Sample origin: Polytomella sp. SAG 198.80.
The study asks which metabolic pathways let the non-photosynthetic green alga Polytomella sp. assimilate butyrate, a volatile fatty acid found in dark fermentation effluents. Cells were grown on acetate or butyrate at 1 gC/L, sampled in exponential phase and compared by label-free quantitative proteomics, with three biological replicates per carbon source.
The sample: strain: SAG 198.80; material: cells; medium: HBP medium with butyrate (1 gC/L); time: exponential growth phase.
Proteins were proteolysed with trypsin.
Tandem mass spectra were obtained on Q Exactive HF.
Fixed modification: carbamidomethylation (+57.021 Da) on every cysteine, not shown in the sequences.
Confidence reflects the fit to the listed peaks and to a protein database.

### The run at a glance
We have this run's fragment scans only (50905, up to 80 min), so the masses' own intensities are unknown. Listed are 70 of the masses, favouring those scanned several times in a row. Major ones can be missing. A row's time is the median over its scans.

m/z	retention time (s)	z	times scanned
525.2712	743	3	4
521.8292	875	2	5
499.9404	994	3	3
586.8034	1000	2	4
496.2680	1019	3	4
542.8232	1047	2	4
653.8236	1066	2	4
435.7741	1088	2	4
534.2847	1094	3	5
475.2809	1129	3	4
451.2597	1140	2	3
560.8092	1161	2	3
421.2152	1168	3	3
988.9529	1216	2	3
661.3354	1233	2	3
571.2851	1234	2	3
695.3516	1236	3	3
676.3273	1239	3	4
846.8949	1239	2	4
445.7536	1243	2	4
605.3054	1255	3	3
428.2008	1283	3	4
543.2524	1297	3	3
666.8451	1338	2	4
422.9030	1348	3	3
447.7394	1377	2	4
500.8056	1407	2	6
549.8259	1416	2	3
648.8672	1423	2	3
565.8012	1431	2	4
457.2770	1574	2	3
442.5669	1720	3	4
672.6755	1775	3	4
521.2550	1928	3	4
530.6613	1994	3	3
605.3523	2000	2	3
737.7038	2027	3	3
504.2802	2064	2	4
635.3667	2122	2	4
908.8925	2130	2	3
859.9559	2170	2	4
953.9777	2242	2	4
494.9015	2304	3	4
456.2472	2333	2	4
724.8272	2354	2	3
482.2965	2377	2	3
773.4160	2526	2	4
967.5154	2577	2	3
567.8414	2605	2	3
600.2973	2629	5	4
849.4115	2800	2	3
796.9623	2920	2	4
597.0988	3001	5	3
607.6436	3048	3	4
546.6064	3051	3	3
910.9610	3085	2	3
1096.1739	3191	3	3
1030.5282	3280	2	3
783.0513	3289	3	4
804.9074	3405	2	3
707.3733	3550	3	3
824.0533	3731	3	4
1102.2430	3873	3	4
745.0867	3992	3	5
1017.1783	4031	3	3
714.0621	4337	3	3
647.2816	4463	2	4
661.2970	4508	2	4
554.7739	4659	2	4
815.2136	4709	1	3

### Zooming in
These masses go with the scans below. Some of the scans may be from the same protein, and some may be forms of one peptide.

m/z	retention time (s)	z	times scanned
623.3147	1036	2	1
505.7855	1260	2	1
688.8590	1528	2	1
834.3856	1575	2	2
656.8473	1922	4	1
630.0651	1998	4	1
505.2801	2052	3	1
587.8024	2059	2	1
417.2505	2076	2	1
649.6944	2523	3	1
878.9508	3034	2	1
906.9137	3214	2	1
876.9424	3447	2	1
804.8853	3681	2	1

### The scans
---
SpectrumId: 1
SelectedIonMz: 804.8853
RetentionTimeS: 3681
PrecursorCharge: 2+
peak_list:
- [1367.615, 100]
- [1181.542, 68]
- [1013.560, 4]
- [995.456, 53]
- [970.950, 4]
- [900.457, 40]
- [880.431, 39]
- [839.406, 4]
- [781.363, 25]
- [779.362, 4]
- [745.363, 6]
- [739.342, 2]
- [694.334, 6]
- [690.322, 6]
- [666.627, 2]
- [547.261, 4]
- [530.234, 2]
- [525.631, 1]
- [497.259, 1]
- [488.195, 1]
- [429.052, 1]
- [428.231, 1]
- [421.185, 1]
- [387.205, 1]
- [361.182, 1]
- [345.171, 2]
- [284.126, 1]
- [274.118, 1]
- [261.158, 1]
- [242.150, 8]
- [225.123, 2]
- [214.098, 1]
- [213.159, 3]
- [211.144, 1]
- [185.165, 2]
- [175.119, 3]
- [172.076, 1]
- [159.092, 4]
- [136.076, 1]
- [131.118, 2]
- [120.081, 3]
Matched peaks:
175.119	y1
361.182	y3
547.261	y4
694.334	y5
781.363	y6
880.431	y7
995.456	y8
1181.542	y9
1367.615	y10
242.150	b2
428.231	b3
530.234	y4-NH3
739.342	y11-H2O 2+
225.123	b2-NH3
421.185	internal SFW
488.195	internal WWD
120.081	Imm-F
159.092	Imm-W
Sequence: LQWWDVSFWADR
Est. probability: 0.99
Protein: oligopeptidase A (PPAR00522_LOCUS4570, A0A7S0UST3, Polytomella parva)

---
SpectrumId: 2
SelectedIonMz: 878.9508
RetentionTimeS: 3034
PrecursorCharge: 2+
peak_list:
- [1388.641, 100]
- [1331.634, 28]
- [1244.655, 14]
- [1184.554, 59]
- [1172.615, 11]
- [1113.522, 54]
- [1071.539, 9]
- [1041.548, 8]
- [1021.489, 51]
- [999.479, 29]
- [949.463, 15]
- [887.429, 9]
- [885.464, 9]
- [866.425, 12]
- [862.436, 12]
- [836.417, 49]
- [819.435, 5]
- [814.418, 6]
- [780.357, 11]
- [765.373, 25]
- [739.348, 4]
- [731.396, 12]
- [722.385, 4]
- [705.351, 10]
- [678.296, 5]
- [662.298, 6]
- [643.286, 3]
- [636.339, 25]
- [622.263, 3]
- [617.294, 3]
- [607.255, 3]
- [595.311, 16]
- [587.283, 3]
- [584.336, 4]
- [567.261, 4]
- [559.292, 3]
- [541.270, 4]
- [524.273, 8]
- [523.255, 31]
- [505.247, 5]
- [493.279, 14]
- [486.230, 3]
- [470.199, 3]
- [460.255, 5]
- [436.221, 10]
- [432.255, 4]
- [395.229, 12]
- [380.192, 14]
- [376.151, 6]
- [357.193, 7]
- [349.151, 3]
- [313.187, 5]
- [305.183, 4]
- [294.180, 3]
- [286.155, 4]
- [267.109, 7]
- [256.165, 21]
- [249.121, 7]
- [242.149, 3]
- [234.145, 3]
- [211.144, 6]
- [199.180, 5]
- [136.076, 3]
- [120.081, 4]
Matched peaks:
234.145	y2
305.183	y3
436.221	y4
523.255	y5
636.339	y6
765.373	y7
836.417	y8
999.479	y9
1113.522	y10
1184.554	y11
1331.634	y12
1388.641	y13
256.165	b3
505.247	y5-H2O
349.151	internal ANY
120.081	Imm-F
136.076	Imm-Y
Sequence: AALLGFANYAELSMASK
Est. probability: 0.99
Protein: oligopeptidase A (PPAR00522_LOCUS4570, A0A7S0UST3, Polytomella parva)

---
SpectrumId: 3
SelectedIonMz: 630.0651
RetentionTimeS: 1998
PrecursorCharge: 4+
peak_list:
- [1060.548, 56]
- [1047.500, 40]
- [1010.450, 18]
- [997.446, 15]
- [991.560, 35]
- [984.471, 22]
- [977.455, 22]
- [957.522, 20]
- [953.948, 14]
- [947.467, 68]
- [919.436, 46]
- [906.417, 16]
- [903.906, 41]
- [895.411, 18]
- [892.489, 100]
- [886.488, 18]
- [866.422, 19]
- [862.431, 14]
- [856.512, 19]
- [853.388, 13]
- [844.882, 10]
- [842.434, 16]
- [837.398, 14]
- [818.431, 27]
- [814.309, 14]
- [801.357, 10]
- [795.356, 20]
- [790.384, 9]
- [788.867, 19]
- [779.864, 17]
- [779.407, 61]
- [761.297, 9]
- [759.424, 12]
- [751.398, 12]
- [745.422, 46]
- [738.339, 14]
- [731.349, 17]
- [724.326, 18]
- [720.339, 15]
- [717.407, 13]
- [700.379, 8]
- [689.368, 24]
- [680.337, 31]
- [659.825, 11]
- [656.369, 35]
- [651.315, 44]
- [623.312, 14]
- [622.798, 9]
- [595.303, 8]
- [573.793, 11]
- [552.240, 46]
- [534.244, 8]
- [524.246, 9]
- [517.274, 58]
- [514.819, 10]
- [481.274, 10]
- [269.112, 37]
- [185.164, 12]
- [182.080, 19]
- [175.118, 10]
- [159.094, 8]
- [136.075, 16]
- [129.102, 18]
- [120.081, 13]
Matched peaks:
175.118	y1
818.431	y6
947.467	y7
1060.548	y8
595.303	y9 2+
659.825	y10 2+
788.867	y12 2+
853.388	y13 2+
903.906	y14 2+
651.315	y10-NH3 2+
779.864	y12-H2O 2+
844.882	y13-NH3 2+
Sequence: VAAGLLSVTEEEEELEEEEKKR
Est. probability: 0.90
Protein: Uncharacterized protein (PPAR00522_LOCUS5319, A0A7S0YCN0, Polytomella parva)

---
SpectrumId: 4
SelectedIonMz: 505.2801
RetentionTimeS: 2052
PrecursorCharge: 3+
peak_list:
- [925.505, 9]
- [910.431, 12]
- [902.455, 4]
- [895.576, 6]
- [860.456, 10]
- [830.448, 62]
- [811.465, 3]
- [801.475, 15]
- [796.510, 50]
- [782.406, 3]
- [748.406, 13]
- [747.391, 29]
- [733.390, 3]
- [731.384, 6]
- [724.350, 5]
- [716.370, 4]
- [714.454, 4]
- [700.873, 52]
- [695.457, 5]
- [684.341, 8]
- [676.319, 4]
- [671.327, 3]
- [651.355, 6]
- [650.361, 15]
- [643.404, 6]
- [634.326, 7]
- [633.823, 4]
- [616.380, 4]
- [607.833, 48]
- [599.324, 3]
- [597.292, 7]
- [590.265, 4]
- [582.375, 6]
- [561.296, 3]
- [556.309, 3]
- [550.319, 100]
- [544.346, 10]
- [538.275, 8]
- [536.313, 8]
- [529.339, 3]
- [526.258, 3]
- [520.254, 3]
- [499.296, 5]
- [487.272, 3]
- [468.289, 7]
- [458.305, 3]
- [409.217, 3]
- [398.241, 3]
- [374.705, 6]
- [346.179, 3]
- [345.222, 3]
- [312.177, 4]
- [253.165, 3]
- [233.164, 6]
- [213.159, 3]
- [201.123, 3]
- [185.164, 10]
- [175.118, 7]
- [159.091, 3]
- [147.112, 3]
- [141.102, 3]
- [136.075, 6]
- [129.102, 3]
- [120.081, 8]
Matched peaks:
175.118	y1
499.296	y4
733.390	y6
830.448	y7
550.319	y9 2+
607.833	y10 2+
700.873	y11 2+
716.370	y6-NH3
599.324	y10-NH3 2+
136.075	Imm-Y
159.091	Imm-W
Sequence: IWDIRPYAPLNR
Est. probability: 0.99
Protein: Uncharacterized protein (PPAR00522_LOCUS9271, A0A7S0UV76, Polytomella parva)

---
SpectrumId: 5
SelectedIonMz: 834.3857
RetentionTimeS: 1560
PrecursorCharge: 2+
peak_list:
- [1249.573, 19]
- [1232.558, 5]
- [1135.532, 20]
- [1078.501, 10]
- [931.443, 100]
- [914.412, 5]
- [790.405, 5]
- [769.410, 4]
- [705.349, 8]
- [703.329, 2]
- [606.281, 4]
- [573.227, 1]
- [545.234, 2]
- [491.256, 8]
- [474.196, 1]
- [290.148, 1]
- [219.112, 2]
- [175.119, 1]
Matched peaks:
175.119	y1
491.256	y5
606.281	y6
705.349	y7
931.443	y9
1078.501	y10
1135.532	y11
1249.573	y12
219.112	b2
290.148	b3
914.412	y9-NH3
1232.558	y12-NH3
573.227	b6-NH3
Sequence: FAAENGFPEVDASTGR
Est. probability: 0.99
Protein: oligopeptidase A (PPAR00522_LOCUS4570, A0A7S0UST3, Polytomella parva)

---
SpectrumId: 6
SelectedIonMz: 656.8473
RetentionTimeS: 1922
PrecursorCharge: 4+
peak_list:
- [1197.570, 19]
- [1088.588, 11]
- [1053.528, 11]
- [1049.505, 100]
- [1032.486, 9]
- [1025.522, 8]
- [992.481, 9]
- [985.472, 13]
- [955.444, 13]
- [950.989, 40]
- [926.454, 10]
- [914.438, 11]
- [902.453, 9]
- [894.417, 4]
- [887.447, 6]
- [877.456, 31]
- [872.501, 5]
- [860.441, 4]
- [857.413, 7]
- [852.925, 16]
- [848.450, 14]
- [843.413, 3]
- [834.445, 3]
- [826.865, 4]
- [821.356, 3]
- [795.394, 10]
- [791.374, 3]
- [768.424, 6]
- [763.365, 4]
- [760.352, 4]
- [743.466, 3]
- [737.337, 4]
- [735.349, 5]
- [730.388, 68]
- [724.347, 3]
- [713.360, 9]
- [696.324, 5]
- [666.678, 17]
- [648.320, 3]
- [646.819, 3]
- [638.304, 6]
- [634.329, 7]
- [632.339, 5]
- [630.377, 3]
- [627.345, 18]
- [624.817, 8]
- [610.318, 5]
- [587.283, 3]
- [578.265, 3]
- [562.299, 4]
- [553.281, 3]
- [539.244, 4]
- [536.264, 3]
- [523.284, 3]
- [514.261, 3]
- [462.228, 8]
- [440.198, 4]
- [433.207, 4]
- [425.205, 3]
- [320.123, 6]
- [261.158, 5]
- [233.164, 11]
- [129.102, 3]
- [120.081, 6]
Matched peaks:
425.205	y3
539.244	y4
638.304	y5
848.450	y7
852.925	y14 2+
902.453	y15 2+
950.989	y16 2+
634.329	y16 3+
666.678	y17 3+
514.261	b5
627.345	b6
129.102	y1-H2O
610.318	b6-NH3
Sequence: NKPSSIPPVDEYRPPVPLVNYDK
Est. probability: 0.90
Protein: Uncharacterized protein (PPAR00522_LOCUS21113, A0A7S0VJV3, Polytomella parva)

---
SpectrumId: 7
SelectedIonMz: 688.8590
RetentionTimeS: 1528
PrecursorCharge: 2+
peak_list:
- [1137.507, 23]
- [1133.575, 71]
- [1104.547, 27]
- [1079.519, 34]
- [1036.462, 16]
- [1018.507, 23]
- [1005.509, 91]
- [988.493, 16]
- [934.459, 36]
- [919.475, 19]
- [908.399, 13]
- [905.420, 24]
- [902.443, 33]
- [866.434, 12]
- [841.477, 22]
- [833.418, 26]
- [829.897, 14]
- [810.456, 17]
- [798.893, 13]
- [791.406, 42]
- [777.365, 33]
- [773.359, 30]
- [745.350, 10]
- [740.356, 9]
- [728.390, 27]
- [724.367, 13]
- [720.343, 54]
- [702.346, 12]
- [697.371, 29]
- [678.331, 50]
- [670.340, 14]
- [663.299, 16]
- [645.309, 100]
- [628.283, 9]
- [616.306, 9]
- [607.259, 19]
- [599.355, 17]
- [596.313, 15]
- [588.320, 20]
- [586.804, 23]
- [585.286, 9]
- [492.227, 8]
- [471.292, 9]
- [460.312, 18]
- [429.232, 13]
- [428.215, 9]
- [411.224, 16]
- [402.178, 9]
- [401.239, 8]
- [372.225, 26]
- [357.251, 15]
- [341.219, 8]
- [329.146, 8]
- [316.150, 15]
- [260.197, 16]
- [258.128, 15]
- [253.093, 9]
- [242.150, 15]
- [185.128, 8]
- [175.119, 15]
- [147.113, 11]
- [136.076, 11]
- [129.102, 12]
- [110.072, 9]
Matched peaks:
147.113	y1
492.227	y4
678.331	y6
791.406	y7
919.475	y8
185.128	b2
129.102	y1-H2O
902.443	y8-NH3
Sequence: IALCQISVTEDK
Est. probability: 0.90
Protein: CN hydrolase domain-containing protein (PPAR00522_LOCUS683, A0A7S0UMJ4, Polytomella parva)

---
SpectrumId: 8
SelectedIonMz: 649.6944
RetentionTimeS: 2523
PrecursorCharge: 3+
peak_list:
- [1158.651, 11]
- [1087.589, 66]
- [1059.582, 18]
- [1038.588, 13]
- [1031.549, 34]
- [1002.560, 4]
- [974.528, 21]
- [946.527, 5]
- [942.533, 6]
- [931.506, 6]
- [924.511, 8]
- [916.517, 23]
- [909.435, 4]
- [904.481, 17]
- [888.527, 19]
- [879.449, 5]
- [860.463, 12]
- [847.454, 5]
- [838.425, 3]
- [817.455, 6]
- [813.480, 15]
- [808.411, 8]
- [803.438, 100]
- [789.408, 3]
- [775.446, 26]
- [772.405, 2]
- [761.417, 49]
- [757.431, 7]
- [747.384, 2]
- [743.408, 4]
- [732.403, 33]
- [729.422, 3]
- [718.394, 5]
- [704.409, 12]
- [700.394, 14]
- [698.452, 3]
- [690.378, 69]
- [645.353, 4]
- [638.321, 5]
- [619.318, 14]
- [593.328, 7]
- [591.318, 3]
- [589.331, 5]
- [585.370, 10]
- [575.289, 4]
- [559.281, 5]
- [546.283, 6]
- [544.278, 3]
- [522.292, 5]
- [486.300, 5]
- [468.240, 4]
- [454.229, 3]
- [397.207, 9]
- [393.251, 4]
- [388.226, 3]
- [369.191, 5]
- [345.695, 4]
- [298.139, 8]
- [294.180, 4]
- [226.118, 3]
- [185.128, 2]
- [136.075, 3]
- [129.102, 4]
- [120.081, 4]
Matched peaks:
294.180	y2
393.251	y3
522.292	y4
593.328	y5
690.378	y6
345.695	y6 2+
761.417	y7
974.528	y10
1031.549	y11
619.318	b5
732.403	b6
803.438	b7
916.517	b8
1087.589	b11
129.102	y1-H2O
743.408	y7-H2O
704.409	a6
775.446	a7
888.527	a8
185.128	internal LA
298.139	internal PAE
397.207	internal PAEV
544.278	internal PAEVF
120.081	Imm-F
Sequence: FRDTVLALGGGVAPAEVFK
Est. probability: 0.99
Protein: oligopeptidase A (PPAR00522_LOCUS4570, A0A7S0UST3, Polytomella parva)

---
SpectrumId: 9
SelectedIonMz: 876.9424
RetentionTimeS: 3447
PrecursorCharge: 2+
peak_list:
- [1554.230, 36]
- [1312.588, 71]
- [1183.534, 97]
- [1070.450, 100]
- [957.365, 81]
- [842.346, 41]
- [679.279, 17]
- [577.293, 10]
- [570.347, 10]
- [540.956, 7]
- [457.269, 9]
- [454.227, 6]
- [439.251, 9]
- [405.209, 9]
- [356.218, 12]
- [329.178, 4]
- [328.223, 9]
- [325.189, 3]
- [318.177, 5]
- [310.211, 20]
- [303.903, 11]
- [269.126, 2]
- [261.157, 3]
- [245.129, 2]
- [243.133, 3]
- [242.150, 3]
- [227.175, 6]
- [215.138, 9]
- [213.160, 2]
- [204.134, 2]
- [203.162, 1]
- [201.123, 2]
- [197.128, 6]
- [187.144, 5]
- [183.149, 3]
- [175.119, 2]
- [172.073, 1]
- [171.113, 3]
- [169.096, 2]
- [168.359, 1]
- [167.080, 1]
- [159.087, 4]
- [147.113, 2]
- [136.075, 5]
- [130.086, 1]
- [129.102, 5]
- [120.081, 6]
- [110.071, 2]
Matched peaks:
147.113	y1
204.134	y2
261.157	y3
318.177	y4
405.209	y5
679.279	y7
842.346	y8
957.365	y9
1070.450	y10
1183.534	y11
1312.588	y12
215.138	b2
328.223	b3
570.347	b5
129.102	y1-H2O
130.086	y1-NH3
197.128	b2-H2O
310.211	b3-H2O
187.144	a2
172.073	internal GGG
227.175	internal LL
243.133	internal LE
356.218	internal LLE
136.075	Imm-Y
Sequence: LTLLELLDYCNSGGGK
Est. probability: 0.99
Protein: Serine/threonine protein phosphatase 2A regulatory subunit (PPAR00522_LOCUS14656, A0A7S0VDR4, Polytomella parva)

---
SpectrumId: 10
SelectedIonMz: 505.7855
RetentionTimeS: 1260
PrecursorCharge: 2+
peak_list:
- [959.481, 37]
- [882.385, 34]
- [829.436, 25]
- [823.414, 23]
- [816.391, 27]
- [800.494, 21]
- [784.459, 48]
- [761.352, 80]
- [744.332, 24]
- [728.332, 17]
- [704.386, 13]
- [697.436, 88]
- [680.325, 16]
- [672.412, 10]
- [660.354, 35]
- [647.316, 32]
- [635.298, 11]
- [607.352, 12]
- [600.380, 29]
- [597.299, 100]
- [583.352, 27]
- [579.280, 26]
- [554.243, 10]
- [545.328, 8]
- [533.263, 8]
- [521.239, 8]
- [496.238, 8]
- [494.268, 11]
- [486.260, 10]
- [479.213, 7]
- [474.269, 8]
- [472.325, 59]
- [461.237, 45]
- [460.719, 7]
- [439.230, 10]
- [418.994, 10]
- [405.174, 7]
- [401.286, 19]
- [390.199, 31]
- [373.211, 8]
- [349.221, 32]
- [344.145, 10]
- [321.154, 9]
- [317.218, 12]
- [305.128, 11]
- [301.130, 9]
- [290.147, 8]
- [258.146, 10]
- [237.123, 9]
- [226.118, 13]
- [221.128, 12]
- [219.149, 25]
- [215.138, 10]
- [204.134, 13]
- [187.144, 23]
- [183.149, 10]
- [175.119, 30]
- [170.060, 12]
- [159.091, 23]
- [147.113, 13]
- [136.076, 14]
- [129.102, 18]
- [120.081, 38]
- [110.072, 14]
Matched peaks:
175.119	y1
401.286	y3
472.325	y4
600.380	y5
697.436	y6
349.221	y6 2+
784.459	y7
583.352	y5-NH3
521.239	b5-H2O
Sequence: EPSPQALLR
Est. probability: 0.98
Protein: oligopeptidase A (PPAR00522_LOCUS4570, A0A7S0UST3, Polytomella parva)

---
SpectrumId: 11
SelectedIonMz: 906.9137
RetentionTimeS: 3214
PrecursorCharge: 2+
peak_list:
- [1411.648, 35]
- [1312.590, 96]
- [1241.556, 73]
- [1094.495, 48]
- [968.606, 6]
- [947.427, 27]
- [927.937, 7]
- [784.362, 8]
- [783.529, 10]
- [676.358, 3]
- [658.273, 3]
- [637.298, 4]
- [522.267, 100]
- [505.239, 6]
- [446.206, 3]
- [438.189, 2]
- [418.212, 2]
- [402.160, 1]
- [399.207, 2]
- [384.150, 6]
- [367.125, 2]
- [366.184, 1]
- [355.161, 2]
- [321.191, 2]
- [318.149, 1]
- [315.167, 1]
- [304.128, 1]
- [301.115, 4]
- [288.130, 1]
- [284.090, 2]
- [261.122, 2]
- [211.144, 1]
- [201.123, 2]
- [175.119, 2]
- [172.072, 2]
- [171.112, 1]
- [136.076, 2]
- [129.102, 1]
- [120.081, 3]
Matched peaks:
175.119	y1
522.267	y4
637.298	y5
784.362	y6
947.427	y7
1094.495	y8
1241.556	y9
1312.590	y10
172.072	b2
301.115	b3
402.160	b4
505.239	y4-NH3
284.090	b3-NH3
384.150	b4-H2O
171.112	internal VA
201.123	internal TV
261.122	internal PY
366.184	internal AFF
120.081	Imm-F
136.076	Imm-Y
Sequence: NGETVAFFYFDPYSR
Est. probability: 0.99
Protein: oligopeptidase A (PPAR00522_LOCUS4570, A0A7S0UST3, Polytomella parva)

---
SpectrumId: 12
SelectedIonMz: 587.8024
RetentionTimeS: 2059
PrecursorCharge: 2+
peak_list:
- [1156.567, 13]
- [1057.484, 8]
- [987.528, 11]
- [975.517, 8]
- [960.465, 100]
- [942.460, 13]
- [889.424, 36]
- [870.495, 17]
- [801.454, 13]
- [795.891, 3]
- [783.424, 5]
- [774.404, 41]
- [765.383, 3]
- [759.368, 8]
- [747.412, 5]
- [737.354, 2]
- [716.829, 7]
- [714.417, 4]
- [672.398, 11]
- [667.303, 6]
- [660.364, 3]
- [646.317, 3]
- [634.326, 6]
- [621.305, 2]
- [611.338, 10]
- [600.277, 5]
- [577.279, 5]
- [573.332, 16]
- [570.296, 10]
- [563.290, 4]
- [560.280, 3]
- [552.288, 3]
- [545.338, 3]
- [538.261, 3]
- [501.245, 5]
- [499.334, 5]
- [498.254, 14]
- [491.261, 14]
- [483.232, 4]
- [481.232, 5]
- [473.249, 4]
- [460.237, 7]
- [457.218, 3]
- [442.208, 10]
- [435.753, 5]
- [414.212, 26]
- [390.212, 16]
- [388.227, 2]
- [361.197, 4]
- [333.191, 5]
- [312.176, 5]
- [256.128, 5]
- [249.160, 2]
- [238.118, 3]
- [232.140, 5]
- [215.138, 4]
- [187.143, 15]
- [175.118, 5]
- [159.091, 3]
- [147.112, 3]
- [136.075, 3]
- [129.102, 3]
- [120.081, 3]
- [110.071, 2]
Matched peaks:
175.118	y1
361.197	y2
498.254	y3
611.338	y4
774.404	y5
889.424	y6
960.465	y7
215.138	b2
481.232	y3-NH3
942.460	y7-H2O
187.143	a2
414.212	internal YIH
110.071	Imm-H
136.075	Imm-Y
159.091	Imm-W
Sequence: TLADYIHWR
Est. probability: 0.99
Protein: Uncharacterized protein (PPAR00522_LOCUS21113, A0A7S0VJV3, Polytomella parva)

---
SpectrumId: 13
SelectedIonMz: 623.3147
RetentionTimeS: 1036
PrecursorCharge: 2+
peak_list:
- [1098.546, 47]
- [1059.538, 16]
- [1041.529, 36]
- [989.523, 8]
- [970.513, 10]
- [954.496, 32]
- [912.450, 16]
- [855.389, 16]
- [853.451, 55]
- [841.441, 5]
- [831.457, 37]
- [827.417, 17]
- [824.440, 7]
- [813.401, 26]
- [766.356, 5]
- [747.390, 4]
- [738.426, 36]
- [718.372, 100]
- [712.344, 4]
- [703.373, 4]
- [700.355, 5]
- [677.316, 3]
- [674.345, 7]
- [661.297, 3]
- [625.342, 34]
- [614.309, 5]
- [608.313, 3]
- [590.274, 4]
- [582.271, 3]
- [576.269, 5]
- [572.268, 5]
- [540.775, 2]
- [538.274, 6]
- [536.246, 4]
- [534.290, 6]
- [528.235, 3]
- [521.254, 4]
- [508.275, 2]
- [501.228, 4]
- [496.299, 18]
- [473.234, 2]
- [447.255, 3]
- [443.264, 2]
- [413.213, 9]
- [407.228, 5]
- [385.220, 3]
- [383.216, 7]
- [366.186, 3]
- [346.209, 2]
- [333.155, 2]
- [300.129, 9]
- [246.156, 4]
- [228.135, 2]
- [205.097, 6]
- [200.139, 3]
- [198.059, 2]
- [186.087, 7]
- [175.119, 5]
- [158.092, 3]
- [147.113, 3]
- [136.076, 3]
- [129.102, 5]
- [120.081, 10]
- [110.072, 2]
Matched peaks:
175.119	y1
246.156	y2
383.216	y3
496.299	y4
625.342	y5
738.426	y6
853.451	y7
954.496	y8
1041.529	y9
1098.546	y10
205.097	b2
158.092	y1-NH3
366.186	y3-NH3
608.313	y5-NH3
540.775	y10-H2O 2+
614.309	p-H2O 2+
110.072	Imm-H
120.081	Imm-F
Sequence: FGSTDLELHAR
Est. probability: 0.99
Protein: oligopeptidase A (PPAR00522_LOCUS4570, A0A7S0UST3, Polytomella parva)

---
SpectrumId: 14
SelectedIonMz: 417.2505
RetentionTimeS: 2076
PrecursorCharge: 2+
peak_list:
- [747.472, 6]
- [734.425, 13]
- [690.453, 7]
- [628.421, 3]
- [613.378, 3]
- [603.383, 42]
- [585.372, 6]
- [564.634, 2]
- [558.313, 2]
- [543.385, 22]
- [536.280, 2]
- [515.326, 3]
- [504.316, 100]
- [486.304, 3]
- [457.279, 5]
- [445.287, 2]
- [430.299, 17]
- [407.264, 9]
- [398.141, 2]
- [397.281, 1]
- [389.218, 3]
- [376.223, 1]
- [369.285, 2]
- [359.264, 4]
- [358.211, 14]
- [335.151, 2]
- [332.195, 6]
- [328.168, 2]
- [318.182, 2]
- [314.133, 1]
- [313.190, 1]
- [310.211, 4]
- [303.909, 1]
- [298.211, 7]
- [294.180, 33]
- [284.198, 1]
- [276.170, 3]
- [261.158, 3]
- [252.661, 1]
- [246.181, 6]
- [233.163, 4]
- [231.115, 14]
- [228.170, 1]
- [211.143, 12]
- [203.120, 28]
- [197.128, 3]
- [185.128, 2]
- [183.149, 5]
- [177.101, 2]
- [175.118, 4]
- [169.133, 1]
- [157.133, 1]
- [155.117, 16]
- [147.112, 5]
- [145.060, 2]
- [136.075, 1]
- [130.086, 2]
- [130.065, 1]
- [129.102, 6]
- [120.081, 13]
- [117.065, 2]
Matched peaks:
147.112	y1
294.180	y2
407.264	y3
504.316	y4
252.661	y4 2+
603.383	y5
734.425	y6
231.115	b2
129.102	y1-H2O
130.086	y1-NH3
276.170	y2-H2O
486.304	y4-H2O
203.120	a2
169.133	internal VP-CO
183.149	internal PL-CO
197.128	internal VP
211.143	internal PL
233.163	internal LF-CO
261.158	internal LF
310.211	internal VPL
328.168	internal MVP
358.211	internal PLF
457.279	internal VPLF
120.081	Imm-F
Sequence: VMVPLFK
Est. probability: 0.99
Protein: Serine/threonine protein phosphatase 2A regulatory subunit (PPAR00522_LOCUS14656, A0A7S0VDR4, Polytomella parva)
Probable second peptide in the scan: SGFLALVK, 2+, precursor 417.76. Ions: b2 145.060, y2 246.181, y3 359.264, y4 430.299, y5 543.385, y6 690.453, y7 747.472

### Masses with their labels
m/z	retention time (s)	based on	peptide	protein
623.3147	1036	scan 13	FGSTDLELHAR	oligopeptidase A (A0A7S0UST3)
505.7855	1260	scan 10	EPSPQALLR	oligopeptidase A (A0A7S0UST3)
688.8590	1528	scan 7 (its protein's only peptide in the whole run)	IALCQISVTEDK	CN hydrolase domain-containing protein (A0A7S0UMJ4) (rests on one peptide)
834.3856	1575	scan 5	FAAENGFPEVDASTGR	oligopeptidase A (A0A7S0UST3)
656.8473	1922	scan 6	NKPSSIPPVDEYRPPVPLVNYDK	Uncharacterized protein (A0A7S0VJV3)
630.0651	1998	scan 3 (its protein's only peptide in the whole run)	VAAGLLSVTEEEEELEEEEKKR	Uncharacterized protein (A0A7S0YCN0) (rests on one peptide)
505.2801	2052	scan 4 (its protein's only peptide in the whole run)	IWDIRPYAPLNR	Uncharacterized protein (A0A7S0UV76) (rests on one peptide)
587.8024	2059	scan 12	TLADYIHWR	Uncharacterized protein (A0A7S0VJV3)
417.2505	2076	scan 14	VMVPLFK	Serine/threonine protein phosphatase 2A regulatory subunit (A0A7S0VDR4)
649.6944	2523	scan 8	FRDTVLALGGGVAPAEVFK	oligopeptidase A (A0A7S0UST3)
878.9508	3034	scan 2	AALLGFANYAELSMASK	oligopeptidase A (A0A7S0UST3)
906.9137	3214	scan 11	NGETVAFFYFDPYSR	oligopeptidase A (A0A7S0UST3)
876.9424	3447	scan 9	LTLLELLDYCNSGGGK	Serine/threonine protein phosphatase 2A regulatory subunit (A0A7S0VDR4)
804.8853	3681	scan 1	LQWWDVSFWADR	oligopeptidase A (A0A7S0UST3)

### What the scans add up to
- Scans 1, 2, 5, 8, 10, 11 and 13: 7 peptides of oligopeptidase A (PPAR00522_LOCUS4570, A0A7S0UST3, Polytomella parva). These scans cover residues 357-373, 405-420, 423-434, 494-508, 652-662, 757-775 and 781-789 of its 800 residues.
- Scans 6 and 12: 2 peptides of Uncharacterized protein (PPAR00522_LOCUS21113, A0A7S0VJV3, Polytomella parva). These scans cover residues 4-35 of its 118 residues.
- Scans 9 and 14: 2 peptides of Serine/threonine protein phosphatase 2A regulatory subunit (PPAR00522_LOCUS14656, A0A7S0VDR4, Polytomella parva). These scans cover residues 111-126 and 363-369 of its 501 residues.